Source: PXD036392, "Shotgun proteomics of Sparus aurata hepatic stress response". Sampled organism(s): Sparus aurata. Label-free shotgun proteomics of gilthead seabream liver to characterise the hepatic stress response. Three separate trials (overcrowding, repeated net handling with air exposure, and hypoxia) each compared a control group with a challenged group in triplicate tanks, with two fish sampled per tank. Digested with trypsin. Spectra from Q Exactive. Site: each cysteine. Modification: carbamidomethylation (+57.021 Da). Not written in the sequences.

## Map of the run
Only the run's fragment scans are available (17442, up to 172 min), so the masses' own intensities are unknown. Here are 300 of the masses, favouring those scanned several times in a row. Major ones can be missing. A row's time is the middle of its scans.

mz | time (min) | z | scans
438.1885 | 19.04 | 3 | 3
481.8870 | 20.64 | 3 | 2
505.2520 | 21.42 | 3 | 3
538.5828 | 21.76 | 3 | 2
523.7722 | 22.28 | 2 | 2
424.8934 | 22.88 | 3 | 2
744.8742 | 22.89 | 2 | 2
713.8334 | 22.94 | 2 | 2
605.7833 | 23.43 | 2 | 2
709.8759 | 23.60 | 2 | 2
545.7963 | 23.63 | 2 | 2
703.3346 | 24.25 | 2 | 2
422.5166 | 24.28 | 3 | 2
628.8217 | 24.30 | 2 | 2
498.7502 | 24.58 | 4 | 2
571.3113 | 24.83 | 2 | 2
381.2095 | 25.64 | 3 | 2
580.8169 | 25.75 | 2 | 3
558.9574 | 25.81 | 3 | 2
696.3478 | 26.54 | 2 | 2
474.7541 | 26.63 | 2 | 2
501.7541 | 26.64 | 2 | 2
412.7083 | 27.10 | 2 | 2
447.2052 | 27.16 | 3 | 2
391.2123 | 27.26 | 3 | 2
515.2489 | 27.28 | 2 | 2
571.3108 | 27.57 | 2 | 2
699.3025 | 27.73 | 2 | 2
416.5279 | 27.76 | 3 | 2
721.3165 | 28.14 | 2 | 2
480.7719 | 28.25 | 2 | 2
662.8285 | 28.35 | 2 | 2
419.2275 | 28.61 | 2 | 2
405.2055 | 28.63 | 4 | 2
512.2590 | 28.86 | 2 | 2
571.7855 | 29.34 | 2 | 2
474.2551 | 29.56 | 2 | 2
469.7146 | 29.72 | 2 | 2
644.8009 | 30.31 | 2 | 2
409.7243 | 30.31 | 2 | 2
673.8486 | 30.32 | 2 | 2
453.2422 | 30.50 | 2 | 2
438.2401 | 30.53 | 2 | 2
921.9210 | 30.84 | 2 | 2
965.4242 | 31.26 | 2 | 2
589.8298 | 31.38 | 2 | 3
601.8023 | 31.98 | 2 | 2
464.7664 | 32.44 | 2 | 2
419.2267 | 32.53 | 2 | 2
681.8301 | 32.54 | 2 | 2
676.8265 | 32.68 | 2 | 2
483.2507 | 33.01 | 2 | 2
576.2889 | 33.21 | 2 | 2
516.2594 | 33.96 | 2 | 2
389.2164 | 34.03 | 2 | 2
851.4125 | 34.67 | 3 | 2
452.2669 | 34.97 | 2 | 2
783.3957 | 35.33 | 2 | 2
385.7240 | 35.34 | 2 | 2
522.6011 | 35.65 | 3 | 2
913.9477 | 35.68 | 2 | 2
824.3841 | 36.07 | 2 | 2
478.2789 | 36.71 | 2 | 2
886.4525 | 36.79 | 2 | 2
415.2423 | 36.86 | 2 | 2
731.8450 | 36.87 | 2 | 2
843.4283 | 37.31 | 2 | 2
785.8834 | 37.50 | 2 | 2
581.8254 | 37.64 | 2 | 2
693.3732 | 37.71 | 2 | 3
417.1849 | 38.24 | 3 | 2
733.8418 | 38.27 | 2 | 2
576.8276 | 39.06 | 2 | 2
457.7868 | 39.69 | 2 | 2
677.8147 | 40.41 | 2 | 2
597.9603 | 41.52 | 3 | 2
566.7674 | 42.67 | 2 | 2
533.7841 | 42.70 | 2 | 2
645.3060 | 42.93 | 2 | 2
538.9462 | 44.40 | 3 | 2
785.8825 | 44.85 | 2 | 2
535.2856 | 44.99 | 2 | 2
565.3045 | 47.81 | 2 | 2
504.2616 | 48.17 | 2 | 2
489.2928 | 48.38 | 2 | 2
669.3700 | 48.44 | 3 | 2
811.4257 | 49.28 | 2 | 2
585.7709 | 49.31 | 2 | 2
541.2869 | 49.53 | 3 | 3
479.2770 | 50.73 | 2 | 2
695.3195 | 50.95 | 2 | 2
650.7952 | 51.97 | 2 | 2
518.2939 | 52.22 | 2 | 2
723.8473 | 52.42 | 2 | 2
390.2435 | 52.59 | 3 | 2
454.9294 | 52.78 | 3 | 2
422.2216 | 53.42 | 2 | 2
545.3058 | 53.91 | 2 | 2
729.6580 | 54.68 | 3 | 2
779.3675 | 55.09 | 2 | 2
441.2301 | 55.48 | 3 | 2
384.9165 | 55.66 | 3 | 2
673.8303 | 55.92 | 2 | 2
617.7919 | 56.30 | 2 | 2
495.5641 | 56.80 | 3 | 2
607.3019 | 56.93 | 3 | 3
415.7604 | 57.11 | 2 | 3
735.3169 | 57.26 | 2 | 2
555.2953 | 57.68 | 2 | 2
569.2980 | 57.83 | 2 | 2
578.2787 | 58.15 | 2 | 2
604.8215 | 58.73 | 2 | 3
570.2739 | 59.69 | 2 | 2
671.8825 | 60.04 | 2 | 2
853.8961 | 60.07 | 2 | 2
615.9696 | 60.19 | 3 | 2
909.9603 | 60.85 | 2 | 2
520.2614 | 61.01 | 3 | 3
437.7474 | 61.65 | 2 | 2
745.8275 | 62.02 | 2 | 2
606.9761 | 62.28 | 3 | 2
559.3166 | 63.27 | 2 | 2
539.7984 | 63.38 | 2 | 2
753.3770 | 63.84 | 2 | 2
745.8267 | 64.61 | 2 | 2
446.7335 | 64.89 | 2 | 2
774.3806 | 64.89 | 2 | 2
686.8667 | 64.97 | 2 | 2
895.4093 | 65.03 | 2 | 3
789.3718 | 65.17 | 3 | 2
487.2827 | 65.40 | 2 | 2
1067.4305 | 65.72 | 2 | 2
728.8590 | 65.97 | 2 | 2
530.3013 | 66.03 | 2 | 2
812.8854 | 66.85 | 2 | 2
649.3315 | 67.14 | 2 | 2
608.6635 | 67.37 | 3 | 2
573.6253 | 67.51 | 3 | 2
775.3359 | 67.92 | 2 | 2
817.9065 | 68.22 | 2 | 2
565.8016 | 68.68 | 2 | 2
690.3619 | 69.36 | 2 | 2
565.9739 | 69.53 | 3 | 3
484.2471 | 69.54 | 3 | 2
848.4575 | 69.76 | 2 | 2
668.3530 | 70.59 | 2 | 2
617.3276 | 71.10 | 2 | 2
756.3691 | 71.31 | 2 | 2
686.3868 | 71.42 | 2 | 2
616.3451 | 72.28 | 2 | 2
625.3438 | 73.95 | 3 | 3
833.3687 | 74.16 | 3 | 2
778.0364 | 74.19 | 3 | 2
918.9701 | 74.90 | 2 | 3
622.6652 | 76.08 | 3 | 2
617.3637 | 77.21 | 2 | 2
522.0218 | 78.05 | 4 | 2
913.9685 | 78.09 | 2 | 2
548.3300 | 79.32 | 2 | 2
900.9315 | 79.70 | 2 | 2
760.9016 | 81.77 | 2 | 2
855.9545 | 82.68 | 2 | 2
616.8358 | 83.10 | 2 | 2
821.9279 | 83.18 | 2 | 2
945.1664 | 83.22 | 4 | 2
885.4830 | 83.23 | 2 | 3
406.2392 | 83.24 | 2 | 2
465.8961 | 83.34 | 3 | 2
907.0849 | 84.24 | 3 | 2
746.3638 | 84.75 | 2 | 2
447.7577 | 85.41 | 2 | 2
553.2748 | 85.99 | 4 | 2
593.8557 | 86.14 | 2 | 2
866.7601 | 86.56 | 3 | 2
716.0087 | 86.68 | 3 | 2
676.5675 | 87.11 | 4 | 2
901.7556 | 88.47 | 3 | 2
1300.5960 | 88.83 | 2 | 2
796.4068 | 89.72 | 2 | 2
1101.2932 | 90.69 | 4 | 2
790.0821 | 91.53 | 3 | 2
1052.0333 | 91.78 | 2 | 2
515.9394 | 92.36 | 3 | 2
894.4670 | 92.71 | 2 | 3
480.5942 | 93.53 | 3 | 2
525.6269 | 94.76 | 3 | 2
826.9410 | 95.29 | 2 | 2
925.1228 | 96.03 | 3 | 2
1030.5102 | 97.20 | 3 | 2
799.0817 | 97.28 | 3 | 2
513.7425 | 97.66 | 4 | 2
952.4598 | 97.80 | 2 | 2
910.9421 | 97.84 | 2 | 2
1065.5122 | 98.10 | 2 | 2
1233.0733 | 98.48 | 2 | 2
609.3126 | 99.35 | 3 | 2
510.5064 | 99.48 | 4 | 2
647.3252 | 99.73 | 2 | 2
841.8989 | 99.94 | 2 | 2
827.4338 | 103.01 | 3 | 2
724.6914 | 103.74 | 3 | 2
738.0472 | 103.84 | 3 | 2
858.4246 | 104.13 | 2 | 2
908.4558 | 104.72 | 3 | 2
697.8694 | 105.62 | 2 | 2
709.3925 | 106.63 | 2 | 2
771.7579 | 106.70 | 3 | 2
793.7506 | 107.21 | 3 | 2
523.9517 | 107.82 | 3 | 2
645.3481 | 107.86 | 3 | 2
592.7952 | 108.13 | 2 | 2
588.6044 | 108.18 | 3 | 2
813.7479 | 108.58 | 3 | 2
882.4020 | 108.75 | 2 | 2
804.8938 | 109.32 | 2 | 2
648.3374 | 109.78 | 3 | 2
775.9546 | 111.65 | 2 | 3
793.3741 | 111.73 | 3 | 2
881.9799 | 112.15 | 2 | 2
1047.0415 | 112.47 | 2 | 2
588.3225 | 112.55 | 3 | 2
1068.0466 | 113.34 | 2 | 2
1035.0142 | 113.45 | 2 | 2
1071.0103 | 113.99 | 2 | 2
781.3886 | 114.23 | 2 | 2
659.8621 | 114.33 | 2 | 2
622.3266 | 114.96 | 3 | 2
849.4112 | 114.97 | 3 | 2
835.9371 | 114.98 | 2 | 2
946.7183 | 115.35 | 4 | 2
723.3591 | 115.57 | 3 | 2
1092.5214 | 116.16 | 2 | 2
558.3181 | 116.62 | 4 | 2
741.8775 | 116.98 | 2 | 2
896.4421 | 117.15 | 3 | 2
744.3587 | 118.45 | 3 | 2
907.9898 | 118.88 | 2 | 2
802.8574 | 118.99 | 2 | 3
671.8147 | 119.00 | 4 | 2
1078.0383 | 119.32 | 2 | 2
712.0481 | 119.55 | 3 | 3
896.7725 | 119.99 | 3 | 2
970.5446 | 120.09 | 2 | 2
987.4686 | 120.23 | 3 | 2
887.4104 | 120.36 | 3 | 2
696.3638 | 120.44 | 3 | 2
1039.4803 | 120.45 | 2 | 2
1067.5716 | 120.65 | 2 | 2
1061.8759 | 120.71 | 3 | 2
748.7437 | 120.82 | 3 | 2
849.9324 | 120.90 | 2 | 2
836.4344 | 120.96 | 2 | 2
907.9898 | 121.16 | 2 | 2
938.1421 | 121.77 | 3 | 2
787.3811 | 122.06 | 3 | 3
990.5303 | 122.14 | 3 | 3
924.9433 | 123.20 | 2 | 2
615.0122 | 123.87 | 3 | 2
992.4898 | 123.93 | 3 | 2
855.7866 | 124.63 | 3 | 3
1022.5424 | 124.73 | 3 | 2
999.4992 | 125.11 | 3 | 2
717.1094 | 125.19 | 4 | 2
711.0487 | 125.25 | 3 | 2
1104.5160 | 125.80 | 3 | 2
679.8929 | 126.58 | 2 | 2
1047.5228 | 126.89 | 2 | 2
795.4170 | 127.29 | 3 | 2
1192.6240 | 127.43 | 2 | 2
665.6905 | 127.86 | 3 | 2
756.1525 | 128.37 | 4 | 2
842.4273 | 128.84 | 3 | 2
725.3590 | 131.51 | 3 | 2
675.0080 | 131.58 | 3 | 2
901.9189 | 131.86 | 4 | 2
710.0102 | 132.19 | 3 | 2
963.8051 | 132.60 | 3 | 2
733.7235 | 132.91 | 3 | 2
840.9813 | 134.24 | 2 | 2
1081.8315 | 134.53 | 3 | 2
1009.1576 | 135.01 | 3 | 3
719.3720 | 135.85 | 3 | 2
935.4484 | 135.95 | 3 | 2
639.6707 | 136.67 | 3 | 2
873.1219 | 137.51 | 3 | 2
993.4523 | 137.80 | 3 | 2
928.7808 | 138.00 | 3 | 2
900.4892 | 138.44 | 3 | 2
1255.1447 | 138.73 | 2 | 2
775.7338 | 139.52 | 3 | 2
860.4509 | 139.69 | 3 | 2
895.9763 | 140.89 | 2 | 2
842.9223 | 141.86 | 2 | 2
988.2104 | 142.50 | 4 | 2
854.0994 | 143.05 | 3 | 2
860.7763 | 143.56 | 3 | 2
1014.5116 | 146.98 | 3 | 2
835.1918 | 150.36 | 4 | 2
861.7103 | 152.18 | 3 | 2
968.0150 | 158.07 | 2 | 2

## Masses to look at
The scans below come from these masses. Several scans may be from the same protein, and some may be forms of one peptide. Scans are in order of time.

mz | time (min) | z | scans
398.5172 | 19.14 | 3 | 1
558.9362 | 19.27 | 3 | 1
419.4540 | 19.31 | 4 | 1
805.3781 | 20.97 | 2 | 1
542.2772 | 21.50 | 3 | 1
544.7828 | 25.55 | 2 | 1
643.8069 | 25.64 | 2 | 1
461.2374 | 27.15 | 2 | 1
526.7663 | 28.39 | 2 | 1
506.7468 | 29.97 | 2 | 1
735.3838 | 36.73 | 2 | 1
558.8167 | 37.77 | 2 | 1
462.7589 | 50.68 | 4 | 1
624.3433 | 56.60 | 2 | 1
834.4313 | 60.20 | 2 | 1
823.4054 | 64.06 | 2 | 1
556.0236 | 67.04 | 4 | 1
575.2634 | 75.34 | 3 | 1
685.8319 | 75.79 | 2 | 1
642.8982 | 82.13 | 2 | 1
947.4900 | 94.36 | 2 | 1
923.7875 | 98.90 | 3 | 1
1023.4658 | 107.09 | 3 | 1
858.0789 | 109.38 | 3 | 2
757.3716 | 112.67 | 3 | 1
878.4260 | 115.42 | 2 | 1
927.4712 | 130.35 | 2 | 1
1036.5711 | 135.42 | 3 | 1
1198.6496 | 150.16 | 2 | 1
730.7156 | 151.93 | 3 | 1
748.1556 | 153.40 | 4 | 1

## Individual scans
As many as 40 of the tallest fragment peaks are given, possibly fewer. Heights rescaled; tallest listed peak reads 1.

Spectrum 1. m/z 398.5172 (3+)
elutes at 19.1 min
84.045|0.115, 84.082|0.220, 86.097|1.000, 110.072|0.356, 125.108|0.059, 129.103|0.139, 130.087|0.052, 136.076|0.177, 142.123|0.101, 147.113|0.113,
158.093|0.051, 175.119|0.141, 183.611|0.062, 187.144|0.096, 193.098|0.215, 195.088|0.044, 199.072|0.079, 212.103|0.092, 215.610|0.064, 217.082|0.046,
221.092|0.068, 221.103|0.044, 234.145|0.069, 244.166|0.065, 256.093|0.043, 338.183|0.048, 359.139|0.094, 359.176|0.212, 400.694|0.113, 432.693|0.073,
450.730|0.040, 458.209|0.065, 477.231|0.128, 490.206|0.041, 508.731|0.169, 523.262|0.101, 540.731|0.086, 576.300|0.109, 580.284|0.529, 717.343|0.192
Fragment ions:
175.119,y1 +R
338.183,y2 +Y
523.262,y4 +NA
580.284,y5 +G
717.343,y6 +H
359.176,y6^2+
432.693,y7^2+ +M[+15.9949]
490.206,y8^2+ +D
540.731,y9^2+ +T
158.093,y1-NH3
400.694,y7-CH4SO^2+
458.209,y8-CH4SO^2+
508.731,y9-CH4SO^2+
187.144,a2
195.088,HG internal
199.072,TD-H2O internal
217.082,TD internal
86.097,immonium L/I
110.072,immonium H
136.076,immonium Y
Possible identities:
1) LTDM[+15.9949]HGNAYR - 0.99
Protein: 3'(2'),5'-bisphosphate nucleotidase 1 (BPNT1, A0A671XM87)

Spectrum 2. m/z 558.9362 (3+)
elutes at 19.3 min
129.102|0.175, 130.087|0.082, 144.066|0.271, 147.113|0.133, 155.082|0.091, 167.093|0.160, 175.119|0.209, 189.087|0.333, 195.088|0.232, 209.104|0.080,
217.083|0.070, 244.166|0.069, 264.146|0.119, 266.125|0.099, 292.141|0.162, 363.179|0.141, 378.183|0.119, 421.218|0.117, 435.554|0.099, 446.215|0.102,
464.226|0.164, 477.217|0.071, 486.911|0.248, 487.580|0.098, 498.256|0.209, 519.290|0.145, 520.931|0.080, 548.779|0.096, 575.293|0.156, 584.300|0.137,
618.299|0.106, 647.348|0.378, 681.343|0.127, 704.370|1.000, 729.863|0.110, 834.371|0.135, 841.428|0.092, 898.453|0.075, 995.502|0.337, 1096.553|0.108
Fragment ions:
175.119,y1 +R
519.290,y5
647.348,y7 +GA
704.370,y8 +G
841.428,y9 +H
421.218,y9^2+
898.453,y10 +G
995.502,y11 +P
498.256,y11^2+
1096.553,y12 +T
548.779,y12^2+
584.300,y13^2+ +A
681.343,y15^2+ +GH
729.863,y16^2+ +P
486.911,y16^3+
217.083,b2 +DT
834.371,b9
575.293,y13-H2O^2+
477.217,b10-H2O^2+
189.087,a2
155.082,PG internal
167.093,GH-CO internal
195.088,GH internal
209.104,HA internal
266.125,GHA internal
292.141,PGH internal
363.179,PGHA internal
464.226,PGHAT internal
Possible identities:
1) DTPGHATPGHGGATGSVR - 0.99
Protein: Splicing factor 3B subunit 1 (SF3B1, A0A671YK81)

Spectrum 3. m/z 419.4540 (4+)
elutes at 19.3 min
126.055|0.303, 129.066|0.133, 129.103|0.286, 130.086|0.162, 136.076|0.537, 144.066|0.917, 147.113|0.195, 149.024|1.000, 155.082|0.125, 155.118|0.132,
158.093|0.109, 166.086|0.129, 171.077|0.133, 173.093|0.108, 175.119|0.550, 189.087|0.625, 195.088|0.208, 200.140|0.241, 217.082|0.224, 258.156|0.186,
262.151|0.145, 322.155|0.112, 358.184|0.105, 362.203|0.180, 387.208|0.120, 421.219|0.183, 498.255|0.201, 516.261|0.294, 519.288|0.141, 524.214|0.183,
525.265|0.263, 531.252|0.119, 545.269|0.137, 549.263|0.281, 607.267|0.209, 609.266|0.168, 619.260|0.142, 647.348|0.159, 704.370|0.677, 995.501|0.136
Same neutral mass as scan 2, at another charge and at about the same time. Shared peaks include that scan's b2, y1, y5, y7, y8, y9^2+, y11 and y11^2+.
Fragment ions:
175.119,y1 +R
519.288,y5
647.348,y7 +GA
704.370,y8 +G
421.219,y9^2+ +H
995.501,y11 +PG
498.255,y11^2+
217.082,b2 +DT
158.093,y1-NH3
189.087,a2
Possible identities:
1) DTPGHATPGHGGATGSVR - 0.90
Protein: Splicing factor 3B subunit 1 (SF3B1, A0A671YK81)

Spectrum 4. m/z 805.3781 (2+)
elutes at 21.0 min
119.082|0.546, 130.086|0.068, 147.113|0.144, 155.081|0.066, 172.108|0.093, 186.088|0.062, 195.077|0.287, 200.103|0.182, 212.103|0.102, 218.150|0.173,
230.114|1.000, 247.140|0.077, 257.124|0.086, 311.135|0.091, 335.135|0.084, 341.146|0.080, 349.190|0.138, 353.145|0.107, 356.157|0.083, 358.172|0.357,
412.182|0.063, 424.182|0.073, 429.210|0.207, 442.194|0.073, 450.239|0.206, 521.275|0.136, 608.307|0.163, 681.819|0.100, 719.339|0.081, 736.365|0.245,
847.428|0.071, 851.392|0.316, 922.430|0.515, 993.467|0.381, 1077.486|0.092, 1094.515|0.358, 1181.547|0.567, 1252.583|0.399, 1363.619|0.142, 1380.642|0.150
Fragment ions:
147.113,y1 +K
218.150,y2 +A
349.190,y3 +M
450.239,y4 +T
521.275,y5 +A
608.307,y6 +S
736.365,y7 +Q
851.392,y8 +D
922.430,y9 +A
993.467,y10 +A
1094.515,y11 +T
1181.547,y12 +S
1252.583,y13 +A
1380.642,y14 +Q
230.114,b2 +TQ
358.172,b3 +Q
429.210,b4 +A
130.086,y1-NH3
719.339,y7-NH3
1077.486,y11-NH3
1363.619,y14-NH3
681.819,y14-H2O^2+
212.103,b2-H2O
341.146,b3-NH3
412.182,b4-NH3
172.108,QA-CO internal
200.103,QA internal
257.124,QQ internal
Possible identities:
1) TQQASTAADQSATMAK - 0.99
Protein: Bridge-like lipid transfer protein family member 3B (BLTP3B, A0A671VSM0)

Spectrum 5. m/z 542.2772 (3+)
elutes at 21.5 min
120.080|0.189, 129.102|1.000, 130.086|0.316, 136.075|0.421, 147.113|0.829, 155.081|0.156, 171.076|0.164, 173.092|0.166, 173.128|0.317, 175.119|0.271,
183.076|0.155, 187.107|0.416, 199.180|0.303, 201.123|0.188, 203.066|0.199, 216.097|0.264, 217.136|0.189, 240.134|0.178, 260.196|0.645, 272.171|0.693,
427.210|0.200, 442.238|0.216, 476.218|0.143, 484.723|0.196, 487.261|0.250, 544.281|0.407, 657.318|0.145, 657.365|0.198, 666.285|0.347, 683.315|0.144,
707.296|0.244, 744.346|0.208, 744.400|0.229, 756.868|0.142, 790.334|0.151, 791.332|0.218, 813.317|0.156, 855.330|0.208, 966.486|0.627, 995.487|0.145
Fragment ions:
147.113,y1 +K
260.196,y2 +I
966.486,y8
201.123,b2 +LS
683.315,b12^2+
129.102,y1-H2O
130.086,y1-NH3
173.128,a2
707.296,PEEHVD internal
Possible identities:
1) LSDSQKPEEHVDIK - 0.90
Protein: Bridge-like lipid transfer protein family member 3B (BLTP3B, A0A671VSM0)

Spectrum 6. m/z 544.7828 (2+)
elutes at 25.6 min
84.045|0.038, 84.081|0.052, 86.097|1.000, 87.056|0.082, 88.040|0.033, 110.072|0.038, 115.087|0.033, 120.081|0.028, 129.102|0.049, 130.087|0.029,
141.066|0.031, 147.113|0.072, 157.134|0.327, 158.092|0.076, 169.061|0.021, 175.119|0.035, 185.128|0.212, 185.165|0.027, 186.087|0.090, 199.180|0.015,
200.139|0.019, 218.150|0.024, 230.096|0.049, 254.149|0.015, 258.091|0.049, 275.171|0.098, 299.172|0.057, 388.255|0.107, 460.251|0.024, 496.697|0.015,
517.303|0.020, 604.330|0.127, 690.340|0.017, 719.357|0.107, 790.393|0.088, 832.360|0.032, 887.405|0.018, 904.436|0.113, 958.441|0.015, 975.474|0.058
Fragment ions:
147.113,y1 +K
218.150,y2 +A
275.171,y3 +G
388.255,y4 +L
517.303,y5 +E
604.330,y6 +S
719.357,y7 +D
790.393,y8 +A
904.436,y9 +N
975.474,y10 +A
185.128,b2 +IA
299.172,b3 +N
129.102,y1-H2O
130.087,y1-NH3
200.139,y2-H2O
887.405,y9-NH3
958.441,y10-NH3
157.134,a2
158.092,AN-CO internal
186.087,AN internal
84.045,immonium E-H2O
84.081,immonium K-NH3
86.097,immonium L/I
87.056,immonium N
88.040,immonium D
Possible identities:
1) IANADSELGAK - 0.99
Protein: EF-hand domain family, member D2 (EFHD2, A0A671TVG7)

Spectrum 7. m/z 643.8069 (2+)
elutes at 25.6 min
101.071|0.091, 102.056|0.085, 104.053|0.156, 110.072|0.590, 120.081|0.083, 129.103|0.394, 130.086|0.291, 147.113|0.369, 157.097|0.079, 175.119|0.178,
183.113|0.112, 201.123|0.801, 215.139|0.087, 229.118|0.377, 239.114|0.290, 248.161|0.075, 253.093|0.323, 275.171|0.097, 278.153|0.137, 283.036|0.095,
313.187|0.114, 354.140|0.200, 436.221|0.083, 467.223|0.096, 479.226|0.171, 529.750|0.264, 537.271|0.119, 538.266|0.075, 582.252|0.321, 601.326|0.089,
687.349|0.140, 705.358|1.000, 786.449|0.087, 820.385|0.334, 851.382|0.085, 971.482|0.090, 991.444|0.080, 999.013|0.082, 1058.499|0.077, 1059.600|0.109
Fragment ions:
147.113,y1 +K
278.153,y2 +M
436.221,y4 +GT
537.271,y5 +T
705.358,y7 +PA
820.385,y8 +D
479.226,y9^2+ +H
1058.499,y10 +T
529.750,y10^2+
229.118,b2 +DI
467.223,b4 +TH
582.252,b5 +D
851.382,b8 +PAT
129.103,y1-H2O
130.086,y1-NH3
687.349,y7-H2O
991.444,b10-H2O
201.123,a2
215.139,IT internal
239.114,TH internal
253.093,HD internal
354.140,THD internal
104.053,immonium M
110.072,immonium H
Possible identities:
1) DITHDPATGTMK - 0.99
Protein: Cellular retinoic acid-binding protein 1 (rbp5, A0A671WK85)

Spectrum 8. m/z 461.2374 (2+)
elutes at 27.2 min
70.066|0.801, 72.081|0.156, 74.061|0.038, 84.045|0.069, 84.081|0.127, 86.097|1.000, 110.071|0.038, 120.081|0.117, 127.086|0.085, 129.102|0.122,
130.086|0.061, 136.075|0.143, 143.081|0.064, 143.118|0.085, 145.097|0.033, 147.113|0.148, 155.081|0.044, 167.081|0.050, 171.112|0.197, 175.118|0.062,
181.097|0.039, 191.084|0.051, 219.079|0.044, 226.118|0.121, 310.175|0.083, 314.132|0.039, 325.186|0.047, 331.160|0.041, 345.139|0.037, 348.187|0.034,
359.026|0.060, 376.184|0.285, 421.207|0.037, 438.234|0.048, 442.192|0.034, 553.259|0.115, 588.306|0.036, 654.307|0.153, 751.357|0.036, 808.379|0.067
Fragment ions:
147.113,y1 +K
310.175,y2 +Y
438.234,y3 +Q
553.259,y4 +D
654.307,y5 +T
751.357,y6 +P
376.184,y6^2+
808.379,y7 +G
171.112,b2 +LG
129.102,y1-H2O
130.086,y1-NH3
421.207,y3-NH3
143.118,a2
127.086,GP-CO internal
155.081,GP internal
314.132,PTD internal
345.139,TDQ internal
442.192,PTDQ internal
70.066,immonium P
74.061,immonium T
84.045,immonium Q-NH3
84.081,immonium K-NH3
86.097,immonium L/I
136.075,immonium Y
Possible identities:
1) LGPTDQYK - 0.99
Protein: Cytochrome c oxidase subunit NDUFA4 (NDUFA4, A0A0F6MWY3)

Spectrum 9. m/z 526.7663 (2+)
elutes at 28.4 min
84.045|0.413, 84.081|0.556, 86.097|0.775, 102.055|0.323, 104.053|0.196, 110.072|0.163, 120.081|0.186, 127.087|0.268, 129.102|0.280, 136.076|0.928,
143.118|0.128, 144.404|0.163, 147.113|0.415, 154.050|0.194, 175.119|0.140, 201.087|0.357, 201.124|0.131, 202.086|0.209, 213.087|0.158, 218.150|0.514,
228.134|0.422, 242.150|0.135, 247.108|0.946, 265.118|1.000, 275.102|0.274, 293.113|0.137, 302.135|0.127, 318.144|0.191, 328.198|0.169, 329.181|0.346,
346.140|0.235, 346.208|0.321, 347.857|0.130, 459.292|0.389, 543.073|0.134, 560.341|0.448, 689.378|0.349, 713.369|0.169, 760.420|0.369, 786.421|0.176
Fragment ions:
147.113,y1 +K
218.150,y2 +A
346.208,y3 +Q
459.292,y4 +L
560.341,y5 +T
689.378,y6 +E
760.420,y7 +A
293.113,b2 +EY
129.102,y1-H2O
201.124,y2-NH3
328.198,y3-H2O
329.181,y3-NH3
275.102,b2-H2O
346.140,b3-H2O
102.055,a1
265.118,a2
201.087,AE internal
242.150,LQ internal
302.135,AET internal
84.045,immonium E-H2O
84.081,immonium K-NH3
86.097,immonium L/I
136.076,immonium Y
Possible identities:
1) EYAETLQAK - 0.99
Protein: Apolipoprotein A-II (apoa2, A0A671WM58)

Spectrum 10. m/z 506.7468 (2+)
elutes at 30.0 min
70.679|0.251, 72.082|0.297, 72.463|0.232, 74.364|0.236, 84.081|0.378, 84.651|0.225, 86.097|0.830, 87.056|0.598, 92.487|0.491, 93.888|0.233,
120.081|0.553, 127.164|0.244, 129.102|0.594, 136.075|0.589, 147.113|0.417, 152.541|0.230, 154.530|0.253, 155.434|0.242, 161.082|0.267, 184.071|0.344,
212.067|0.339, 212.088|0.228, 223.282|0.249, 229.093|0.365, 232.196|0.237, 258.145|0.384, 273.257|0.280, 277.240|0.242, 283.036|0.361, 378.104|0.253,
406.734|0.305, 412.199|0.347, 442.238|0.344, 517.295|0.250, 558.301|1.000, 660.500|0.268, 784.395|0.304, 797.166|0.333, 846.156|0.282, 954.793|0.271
Fragment ions:
147.113,y1 +K
558.301,y4 +PWQ
784.395,y6 +PE
229.093,b2 +NN
129.102,y1-H2O
258.145,y2-NH3
212.067,b2-NH3
87.056,a1
412.199,PWQ internal
84.081,immonium K-NH3
Possible identities:
1) NNPEPWQK - 0.90
Protein: Cytochrome c oxidase subunit NDUFA4 (NDUFA4, A0A0F6MWY3)

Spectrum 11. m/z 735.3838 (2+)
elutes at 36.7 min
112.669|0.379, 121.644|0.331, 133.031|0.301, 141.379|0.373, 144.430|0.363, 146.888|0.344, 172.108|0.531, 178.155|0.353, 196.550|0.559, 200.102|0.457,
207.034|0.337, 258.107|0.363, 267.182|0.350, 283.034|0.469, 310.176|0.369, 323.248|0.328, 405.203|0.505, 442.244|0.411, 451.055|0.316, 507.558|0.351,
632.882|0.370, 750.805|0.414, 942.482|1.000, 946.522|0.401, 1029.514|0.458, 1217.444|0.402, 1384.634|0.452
Fragment ions:
942.482,y9
1029.514,y10 +S
200.102,b2 +QA
172.108,a2
Possible identities:
1) QAIQSPGVEGVQEK - 0.60
Protein: Family with sequence similarity 49 member Ba (LOC115572486, A0A671USI8), if the peptide is right

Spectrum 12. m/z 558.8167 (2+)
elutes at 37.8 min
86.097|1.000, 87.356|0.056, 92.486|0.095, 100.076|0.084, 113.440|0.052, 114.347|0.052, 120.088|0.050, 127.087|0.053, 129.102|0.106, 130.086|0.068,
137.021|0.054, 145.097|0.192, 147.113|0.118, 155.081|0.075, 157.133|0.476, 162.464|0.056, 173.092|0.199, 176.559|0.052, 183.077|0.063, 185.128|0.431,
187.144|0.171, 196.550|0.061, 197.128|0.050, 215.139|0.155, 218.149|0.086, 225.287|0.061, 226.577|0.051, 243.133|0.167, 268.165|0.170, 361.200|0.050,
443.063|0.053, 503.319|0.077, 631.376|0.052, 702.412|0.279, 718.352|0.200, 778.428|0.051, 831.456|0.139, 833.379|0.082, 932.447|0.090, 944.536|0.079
Fragment ions:
147.113,y1 +K
218.149,y2 +A
503.319,y5 +TAL
631.376,y6 +Q
702.412,y7 +A
831.456,y8 +E
944.536,y9 +L
173.092,b2 +AT
129.102,y1-H2O
130.086,y1-NH3
155.081,b2-H2O
268.165,b3-H2O
145.097,a2
157.133,AL-CO internal
185.128,AL internal
187.144,TL-CO internal
197.128,TL-H2O internal
215.139,TL internal
243.133,LE internal
86.097,immonium L/I
Possible identities:
1) ATLEAQTALAK - 0.99
Protein: C-type lectin domain family 4 member M-like (LOC115566268, A0A671U6R0)

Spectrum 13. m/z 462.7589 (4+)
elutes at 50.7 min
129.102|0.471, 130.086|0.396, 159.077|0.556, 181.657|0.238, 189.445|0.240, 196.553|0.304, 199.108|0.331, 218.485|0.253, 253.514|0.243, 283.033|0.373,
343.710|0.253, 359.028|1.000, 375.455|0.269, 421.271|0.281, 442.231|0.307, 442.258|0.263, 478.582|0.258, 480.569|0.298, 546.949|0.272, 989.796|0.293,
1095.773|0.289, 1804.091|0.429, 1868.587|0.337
Fragment ions: nothing assigned
Possible identities: not identified

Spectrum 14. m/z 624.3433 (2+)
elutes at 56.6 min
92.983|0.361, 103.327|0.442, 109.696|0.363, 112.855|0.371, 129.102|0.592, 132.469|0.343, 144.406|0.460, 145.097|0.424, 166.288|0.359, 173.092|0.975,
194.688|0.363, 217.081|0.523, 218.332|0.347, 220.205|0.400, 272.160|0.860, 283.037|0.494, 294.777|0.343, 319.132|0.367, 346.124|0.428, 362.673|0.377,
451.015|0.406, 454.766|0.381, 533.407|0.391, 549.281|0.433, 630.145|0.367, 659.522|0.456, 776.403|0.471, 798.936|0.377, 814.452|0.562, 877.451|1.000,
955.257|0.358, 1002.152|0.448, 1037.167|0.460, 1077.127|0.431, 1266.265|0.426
Fragment ions:
549.281,y5
776.403,y8 +GAV
877.451,y9 +T
173.092,b2 +TA
272.160,b3 +V
145.097,a2
Possible identities:
1) TAVVTGAVM[+15.9949]GIGR - 0.90
Protein: 15-hydroxyprostaglandin dehydrogenase [NAD(+)] (zgc:56585, A0A671YDM0)

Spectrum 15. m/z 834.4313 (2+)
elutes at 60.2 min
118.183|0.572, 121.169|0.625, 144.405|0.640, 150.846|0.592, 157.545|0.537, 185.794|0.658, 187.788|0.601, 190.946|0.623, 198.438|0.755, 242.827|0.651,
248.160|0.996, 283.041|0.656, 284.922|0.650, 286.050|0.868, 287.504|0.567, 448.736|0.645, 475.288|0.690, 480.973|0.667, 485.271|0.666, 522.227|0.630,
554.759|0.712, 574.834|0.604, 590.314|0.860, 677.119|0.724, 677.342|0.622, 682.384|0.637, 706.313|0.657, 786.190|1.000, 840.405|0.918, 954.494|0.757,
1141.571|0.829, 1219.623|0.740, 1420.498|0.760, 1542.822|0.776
Fragment ions:
248.160,y2 +TK
475.288,y4 +NI
590.314,y5 +N[+0.9840]
677.342,y6 +S
840.405,y7 +Y
1141.571,y10 +STL
Possible identities:
1) LPTQSSTLYSN[+0.9840]NITK - 0.80
Protein: NAD(P) transhydrogenase, mitochondrial (NNT, A0A671Y162), if the peptide is right

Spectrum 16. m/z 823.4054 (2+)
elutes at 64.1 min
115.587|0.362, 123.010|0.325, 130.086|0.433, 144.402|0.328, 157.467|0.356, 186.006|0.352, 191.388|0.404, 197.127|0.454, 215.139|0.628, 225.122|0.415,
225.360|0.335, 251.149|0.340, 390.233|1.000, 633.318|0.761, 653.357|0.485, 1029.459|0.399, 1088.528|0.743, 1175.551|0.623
Fragment ions:
390.233,y4
633.318,y6 +QD
1088.528,y10
1175.551,y11 +S
130.086,y1-NH3
225.122,b2-H2O
215.139,a2
Possible identities:
1) ELDLSNNNLQDSGVK - 0.45
2) EIDLSNNNLQDSGVK - 0.45
I/L variants: identical fragment masses.
Protein: NACHT domain-containing protein (A0A671YAD9)

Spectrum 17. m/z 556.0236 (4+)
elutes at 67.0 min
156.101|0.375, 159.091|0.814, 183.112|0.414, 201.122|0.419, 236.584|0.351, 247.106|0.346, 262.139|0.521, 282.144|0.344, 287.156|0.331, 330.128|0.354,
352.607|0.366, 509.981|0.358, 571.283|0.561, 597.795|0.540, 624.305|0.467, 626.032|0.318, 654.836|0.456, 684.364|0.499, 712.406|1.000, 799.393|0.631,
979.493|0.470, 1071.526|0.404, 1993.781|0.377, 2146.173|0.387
Fragment ions:
262.139,y2 +DK
624.305,y5 +PQH
597.795,y10^2+
799.393,b8
282.144,b3-H2O
201.122,a2
330.128,AEE internal
Possible identities:
1) EVAAEEAVDIGELRDPQHDK - 0.60
Protein: Cytochrome b-c1 complex subunit Rieske, mitochondrial (UQCRFS1, A0A671YLC2), if the peptide is right

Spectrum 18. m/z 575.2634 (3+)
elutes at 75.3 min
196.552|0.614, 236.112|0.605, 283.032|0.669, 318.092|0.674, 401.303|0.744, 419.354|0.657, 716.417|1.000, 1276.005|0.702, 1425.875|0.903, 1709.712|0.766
Fragment ions:
716.417,y6
318.092,b3 +SDD
Possible identities:
1) SDDFMEPDAPPLPHR - 0.60
Protein: Hematopoietic cell-specific Lyn substrate 1 (hcls1, A0A671W328), if the peptide is right

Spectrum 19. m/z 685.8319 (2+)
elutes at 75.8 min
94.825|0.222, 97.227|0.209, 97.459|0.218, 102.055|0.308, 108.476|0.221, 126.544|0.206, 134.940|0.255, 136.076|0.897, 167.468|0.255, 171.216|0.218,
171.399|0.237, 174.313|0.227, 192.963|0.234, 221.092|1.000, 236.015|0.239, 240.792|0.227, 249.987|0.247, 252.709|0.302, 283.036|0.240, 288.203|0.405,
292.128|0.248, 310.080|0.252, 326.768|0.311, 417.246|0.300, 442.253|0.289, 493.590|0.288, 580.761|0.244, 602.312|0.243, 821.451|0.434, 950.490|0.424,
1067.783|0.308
Fragment ions:
288.203,y2 +IR
417.246,y3 +E
821.451,y6 +QYL
950.490,y7 +E
221.092,b2 +YG
292.128,b3 +A
102.055,immonium E
136.076,immonium Y
Possible identities:
1) YGAEEQYLEIR - 0.99
Protein: Carboxylesterase type B domain-containing protein (A0A671U713)

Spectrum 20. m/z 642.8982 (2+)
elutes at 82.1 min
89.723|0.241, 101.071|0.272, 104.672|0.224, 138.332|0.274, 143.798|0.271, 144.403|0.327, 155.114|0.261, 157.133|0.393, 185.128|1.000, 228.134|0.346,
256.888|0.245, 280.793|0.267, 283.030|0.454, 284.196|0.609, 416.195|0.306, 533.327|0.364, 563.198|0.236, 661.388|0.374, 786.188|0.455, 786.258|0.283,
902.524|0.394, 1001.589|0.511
Fragment ions:
533.327,y5
661.388,y6 +Q
902.524,y8 +QL
1001.589,y9 +V
185.128,b2 +LA
284.196,b3 +V
157.133,a2
228.134,VQ internal
101.071,immonium Q
Possible identities:
1) LAVVQLQVTSVK - 0.90
Protein: omega-amidase (NIT2, A0A671VY50)

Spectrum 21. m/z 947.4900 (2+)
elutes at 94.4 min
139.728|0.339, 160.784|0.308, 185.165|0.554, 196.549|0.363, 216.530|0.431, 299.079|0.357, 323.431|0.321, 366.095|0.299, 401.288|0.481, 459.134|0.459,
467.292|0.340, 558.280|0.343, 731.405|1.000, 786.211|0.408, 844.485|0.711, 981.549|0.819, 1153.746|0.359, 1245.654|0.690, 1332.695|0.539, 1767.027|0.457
Fragment ions:
401.288,y3 +LLR
731.405,y7
844.485,y8 +L
981.549,y9 +H
1245.654,y11 +YT
1332.695,y12 +S
185.165,a2
Possible identities:
1) IVEGYSYTHLSAGDLLR - 0.90
Protein: UMP-CMP kinase (CMPK1, A0A671WXY1)

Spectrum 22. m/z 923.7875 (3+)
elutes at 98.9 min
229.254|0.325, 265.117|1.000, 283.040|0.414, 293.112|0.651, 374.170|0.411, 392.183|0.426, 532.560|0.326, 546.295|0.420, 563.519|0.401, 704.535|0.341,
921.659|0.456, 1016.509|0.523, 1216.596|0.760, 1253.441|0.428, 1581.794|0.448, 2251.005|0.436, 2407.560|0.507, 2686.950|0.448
Fragment ions:
546.295,y5
1016.509,y10
1216.596,y12 +AE
293.112,b2 +EY
392.183,b3 +V
374.170,b3-H2O
265.117,a2
Possible identities:
1) EYVAGLQEGLQHEVAEGGENLSVGQR - 0.60
Protein: ATP-binding cassette, sub-family C (CFTR/MRP), member 2 (abcc2, A0A671YF49), if the peptide is right

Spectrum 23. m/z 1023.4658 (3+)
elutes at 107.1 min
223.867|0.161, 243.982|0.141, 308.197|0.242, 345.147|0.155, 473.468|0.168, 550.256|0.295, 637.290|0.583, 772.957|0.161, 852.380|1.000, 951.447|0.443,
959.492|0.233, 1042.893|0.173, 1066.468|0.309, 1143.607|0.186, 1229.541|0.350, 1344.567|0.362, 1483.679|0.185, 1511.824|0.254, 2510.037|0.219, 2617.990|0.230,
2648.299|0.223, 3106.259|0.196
Fragment ions:
550.256,y6
637.290,y7 +S
852.380,y9 +SQ
951.447,y10 +V
1066.468,y11 +D
1229.541,y12 +Y
1344.567,y13 +D
1483.679,b14
308.197,PPI internal
Possible identities:
1) SEPPIITGDTEEVDLQDYDVSQSSSSGGR - 0.90
Protein: DnaJ homolog subfamily A member 2 (DNAJA2, A0A671TQJ4)

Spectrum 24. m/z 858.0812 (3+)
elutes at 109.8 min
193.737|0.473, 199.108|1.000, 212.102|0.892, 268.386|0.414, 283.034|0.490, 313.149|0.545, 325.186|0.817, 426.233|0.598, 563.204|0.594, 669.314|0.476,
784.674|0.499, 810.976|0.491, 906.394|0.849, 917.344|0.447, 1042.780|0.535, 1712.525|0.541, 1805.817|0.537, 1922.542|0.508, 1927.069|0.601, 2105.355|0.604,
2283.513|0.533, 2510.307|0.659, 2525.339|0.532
Fragment ions:
906.394,y7
199.108,b2 +TP
313.149,b3 +N
426.233,b4 +L
325.186,PNL internal
669.314,PFTWH internal
Possible identities:
1) TPNLQTIPFTWHVMHSEDYQK - 0.60
Protein: Histamine N-methyltransferase (hnmt, A0A671XNE4), if the peptide is right

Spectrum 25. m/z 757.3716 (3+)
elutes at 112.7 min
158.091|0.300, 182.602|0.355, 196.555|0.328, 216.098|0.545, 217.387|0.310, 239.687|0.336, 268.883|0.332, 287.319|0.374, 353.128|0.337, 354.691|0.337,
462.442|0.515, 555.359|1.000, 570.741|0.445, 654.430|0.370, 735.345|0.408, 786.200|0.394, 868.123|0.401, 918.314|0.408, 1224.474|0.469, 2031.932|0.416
Fragment ions:
555.359,y5
654.430,y6 +V
216.098,b2 +SQ
158.091,y1-NH3
Possible identities:
1) SQPYDKYDEVEFDVPIGIR - 0.60
Protein: NADH dehydrogenase [ubiquinone] iron-sulfur protein 2, mitochondrial (NDUFS2, A0A671UI36), if the peptide is right

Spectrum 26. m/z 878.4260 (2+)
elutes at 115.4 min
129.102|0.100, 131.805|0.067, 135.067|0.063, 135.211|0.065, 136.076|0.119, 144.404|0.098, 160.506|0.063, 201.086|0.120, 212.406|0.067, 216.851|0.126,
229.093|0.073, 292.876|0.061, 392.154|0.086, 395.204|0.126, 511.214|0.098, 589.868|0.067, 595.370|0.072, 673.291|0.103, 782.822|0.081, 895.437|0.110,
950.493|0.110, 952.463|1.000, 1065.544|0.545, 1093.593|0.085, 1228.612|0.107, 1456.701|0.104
Fragment ions:
395.204,y3 +GYR
895.437,y7
952.463,y8 +G
1065.544,y9 +I
1228.612,y10 +Y
1456.701,y12 +NN
201.086,b2 +EA
511.214,b5-NH3
673.291,b6-H2O
229.093,NN internal
392.154,NNY internal
136.076,immonium Y
Possible identities:
1) EAVNNYIGSLNWGYR - 0.99
Protein: thioredoxin-disulfide reductase (NADPH) (TXNRD3, A0A671UZH0)

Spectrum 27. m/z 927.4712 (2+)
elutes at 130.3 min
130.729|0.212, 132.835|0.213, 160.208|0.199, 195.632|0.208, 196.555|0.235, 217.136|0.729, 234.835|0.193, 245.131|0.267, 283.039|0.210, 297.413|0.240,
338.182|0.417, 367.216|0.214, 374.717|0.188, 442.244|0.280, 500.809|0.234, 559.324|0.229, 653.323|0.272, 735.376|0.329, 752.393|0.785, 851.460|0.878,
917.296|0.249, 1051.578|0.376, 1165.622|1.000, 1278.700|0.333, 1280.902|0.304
Fragment ions:
338.182,y2 +YR
653.323,y5 +SVE
752.393,y6 +V
851.460,y7 +V
1051.578,y9 +TV
1165.622,y10 +N
1278.700,y11 +L
245.131,b2 +ML
217.136,a2
Possible identities:
1) MLSDELNTVVVSVEYR - 0.99
Protein: Neutral cholesterol ester hydrolase 1 (nceh1a, A0A671WPV2)

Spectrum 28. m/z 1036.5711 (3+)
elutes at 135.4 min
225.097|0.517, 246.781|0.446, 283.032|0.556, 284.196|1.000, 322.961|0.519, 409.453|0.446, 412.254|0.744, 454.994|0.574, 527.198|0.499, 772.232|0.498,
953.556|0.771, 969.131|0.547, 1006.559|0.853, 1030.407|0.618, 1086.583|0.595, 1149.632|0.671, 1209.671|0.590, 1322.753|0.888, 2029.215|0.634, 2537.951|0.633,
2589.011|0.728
Fragment ions:
953.556,y9
1209.671,y11 +QQ
1322.753,y12 +L
284.196,b3 +IAV
Possible identities:
1) IAVLGATGQTGQYLVNQALQQGHTVTAIVR - 0.60
Protein: Flavin reductase (NADPH)-like (LOC115582435, A0A671UB46), if the peptide is right

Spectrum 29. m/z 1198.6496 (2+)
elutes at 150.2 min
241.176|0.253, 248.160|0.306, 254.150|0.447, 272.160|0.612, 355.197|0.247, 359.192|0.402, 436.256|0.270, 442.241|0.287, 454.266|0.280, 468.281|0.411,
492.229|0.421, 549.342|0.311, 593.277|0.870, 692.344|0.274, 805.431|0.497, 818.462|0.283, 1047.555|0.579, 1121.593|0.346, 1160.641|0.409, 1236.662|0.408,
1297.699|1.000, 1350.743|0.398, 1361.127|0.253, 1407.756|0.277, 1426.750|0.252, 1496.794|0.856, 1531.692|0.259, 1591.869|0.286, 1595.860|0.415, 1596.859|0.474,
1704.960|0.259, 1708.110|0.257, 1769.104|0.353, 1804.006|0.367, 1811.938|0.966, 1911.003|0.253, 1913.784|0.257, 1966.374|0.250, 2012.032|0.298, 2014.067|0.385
Fragment ions:
248.160,y2 +TK
492.229,y4 +DE
593.277,y5 +T
692.344,y6 +V
805.431,y7 +L
1047.555,y9 +LE
1160.641,y10 +I
1297.699,y11 +H
1496.794,y13 +AQ
1595.860,y14 +V
1811.938,y16 +SE
1911.003,y17 +V
272.160,b3 +LGT
1236.662,b12
1591.869,b15 +ILE
1704.960,b16 +L
1804.006,b17 +V
359.192,y3-H2O
1407.756,y12-H2O
254.150,b3-H2O
468.281,b5-H2O
1596.859,y14 isotope
Possible identities:
1) LGTITVSEVAQHILELVTDETK - 0.99
Protein: 15-hydroxyprostaglandin dehydrogenase [NAD(+)] (zgc:56585, A0A671YDM0)

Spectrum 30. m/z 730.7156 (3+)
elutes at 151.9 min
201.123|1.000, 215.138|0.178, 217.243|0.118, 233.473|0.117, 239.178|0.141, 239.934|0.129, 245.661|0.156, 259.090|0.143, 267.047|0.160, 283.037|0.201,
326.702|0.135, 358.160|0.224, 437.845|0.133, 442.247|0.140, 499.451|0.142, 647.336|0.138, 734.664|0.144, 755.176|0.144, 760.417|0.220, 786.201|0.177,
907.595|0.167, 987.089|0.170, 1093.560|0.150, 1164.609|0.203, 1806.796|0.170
Fragment ions:
647.336,y5
760.417,y6 +L
1093.560,y8 +WF
1164.609,y9 +A
358.160,b3 +DIE
201.123,a2
259.090,EE internal
Possible identities:
1) DIELAEELLAWFLEENKK - 0.90
Protein: Clathrin heavy chain (cltca, A0A671V0B5)

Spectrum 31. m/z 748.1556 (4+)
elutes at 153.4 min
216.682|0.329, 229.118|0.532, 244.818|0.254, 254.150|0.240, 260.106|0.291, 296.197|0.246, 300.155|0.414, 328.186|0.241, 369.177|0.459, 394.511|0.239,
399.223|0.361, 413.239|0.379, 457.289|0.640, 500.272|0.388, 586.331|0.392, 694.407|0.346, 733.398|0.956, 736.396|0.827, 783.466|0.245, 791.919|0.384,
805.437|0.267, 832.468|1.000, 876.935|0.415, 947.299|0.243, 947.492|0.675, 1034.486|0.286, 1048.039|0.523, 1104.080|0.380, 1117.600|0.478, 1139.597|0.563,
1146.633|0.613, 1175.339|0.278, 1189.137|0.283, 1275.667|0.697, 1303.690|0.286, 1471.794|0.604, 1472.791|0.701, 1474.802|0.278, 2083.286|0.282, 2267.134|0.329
Fragment ions:
457.289,y4
586.331,y5 +E
733.398,y6 +F
832.468,y7 +V
947.492,y8 +D
1117.600,y10 +GL
1275.667,y12 +GT
1471.794,y14 +PV
736.396,y14^2+
1104.080,y20^2+
1139.597,y21^2+ +A
1189.137,y22^2+ +V
500.272,b5
783.466,b8 +LVA
1146.633,b11 +IVE[+21.9819]
791.919,y15-NH3^2+
296.197,b3-H2O
694.407,b7-H2O
229.118,DL internal
254.150,PVG internal
260.106,MQ internal
300.155,LAD internal
328.186,DLV internal
399.223,ADLV internal
413.239,LADL internal
1472.791,y14 isotope
Possible identities:
1) ISLADLVAIVEIMQPVGTGLDVFEGRPK, carrying a sodium ion in place of a proton (+21.982 Da) at an undetermined site - 0.40
Protein: glutathione transferase (gstt1a, A0A671X715), if the peptide is right

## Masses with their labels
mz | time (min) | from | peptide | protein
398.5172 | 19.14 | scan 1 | LTDM[+15.9949]HGNAYR | BPNT1
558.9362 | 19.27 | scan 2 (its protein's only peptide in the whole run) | DTPGHATPGHGGATGSVR | SF3B1 (rests on one peptide)
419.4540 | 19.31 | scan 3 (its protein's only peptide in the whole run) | DTPGHATPGHGGATGSVR | SF3B1 (rests on one peptide)
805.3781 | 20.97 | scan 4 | TQQASTAADQSATMAK | BLTP3B
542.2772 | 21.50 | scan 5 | LSDSQKPEEHVDIK | BLTP3B
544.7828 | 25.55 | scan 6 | IANADSELGAK | EFHD2
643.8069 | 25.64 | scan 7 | DITHDPATGTMK | rbp5
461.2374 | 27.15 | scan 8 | LGPTDQYK | NDUFA4
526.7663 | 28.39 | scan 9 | EYAETLQAK | apoa2
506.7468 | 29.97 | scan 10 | NNPEPWQK | NDUFA4
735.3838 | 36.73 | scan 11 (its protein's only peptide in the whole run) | QAIQSPGVEGVQEK (uncertain) | Family with sequence similarity 49 member Ba (A0A671USI8), if the peptide is right (rests on one peptide)
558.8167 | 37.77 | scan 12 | ATLEAQTALAK | C-type lectin domain family 4 member M-like (A0A671U6R0)
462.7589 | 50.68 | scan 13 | unknown | -
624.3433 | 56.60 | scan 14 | TAVVTGAVM[+15.9949]GIGR | 15-hydroxyprostaglandin dehydrogenase [NAD(+)] (A0A671YDM0)
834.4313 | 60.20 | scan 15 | LPTQSSTLYSN[+0.9840]NITK (uncertain) | NNT, if the peptide is right
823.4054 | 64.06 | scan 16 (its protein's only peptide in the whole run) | ELDLSNNNLQDSGVK (I or L uncertain) | NACHT domain-containing protein (A0A671YAD9) (rests on one peptide)
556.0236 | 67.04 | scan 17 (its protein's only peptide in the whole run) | EVAAEEAVDIGELRDPQHDK (uncertain) | UQCRFS1, if the peptide is right (rests on one peptide)
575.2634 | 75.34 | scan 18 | SDDFMEPDAPPLPHR (uncertain) | hcls1, if the peptide is right
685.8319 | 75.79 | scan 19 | YGAEEQYLEIR | Carboxylesterase type B domain-containing protein (A0A671U713)
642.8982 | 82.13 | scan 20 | LAVVQLQVTSVK | NIT2
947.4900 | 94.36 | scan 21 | IVEGYSYTHLSAGDLLR | CMPK1
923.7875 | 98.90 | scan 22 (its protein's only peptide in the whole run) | EYVAGLQEGLQHEVAEGGENLSVGQR (uncertain) | abcc2, if the peptide is right (rests on one peptide)
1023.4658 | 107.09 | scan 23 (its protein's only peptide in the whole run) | SEPPIITGDTEEVDLQDYDVSQSSSSGGR | DNAJA2 (rests on one peptide)
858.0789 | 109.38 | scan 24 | TPNLQTIPFTWHVMHSEDYQK (uncertain) | hnmt, if the peptide is right
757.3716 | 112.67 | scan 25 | SQPYDKYDEVEFDVPIGIR (uncertain) | NDUFS2, if the peptide is right
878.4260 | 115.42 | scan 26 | EAVNNYIGSLNWGYR | TXNRD3
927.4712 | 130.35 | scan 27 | MLSDELNTVVVSVEYR | nceh1a
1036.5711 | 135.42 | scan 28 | IAVLGATGQTGQYLVNQALQQGHTVTAIVR (uncertain) | Flavin reductase (NADPH)-like (A0A671UB46), if the peptide is right
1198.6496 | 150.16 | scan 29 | LGTITVSEVAQHILELVTDETK | 15-hydroxyprostaglandin dehydrogenase [NAD(+)] (A0A671YDM0)
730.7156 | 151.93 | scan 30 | DIELAEELLAWFLEENKK | cltca
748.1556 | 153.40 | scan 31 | ISLADLVAIVEIMQPVGTGLDVFEGRPK with a sodium ion in place of a proton (+21.982 Da) (unlocalised) (only a guess) | gstt1a, if the peptide is right

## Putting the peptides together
- Scans 4 and 5: 2 peptides of Bridge-like lipid transfer protein family member 3B (BLTP3B, A0A671VSM0). These scans cover residues 292-307 and 602-615 of its 1493 residues.
- Scans 8 and 10: 2 peptides of Cytochrome c oxidase subunit NDUFA4 (NDUFA4, A0A0F6MWY3). These scans cover residues 49-64 of its 82 residues.
- Scans 14 and 29: 2 peptides of 15-hydroxyprostaglandin dehydrogenase [NAD(+)] (zgc:56585, A0A671YDM0). These scans cover residues 68-80 and 276-297 of its 318 residues.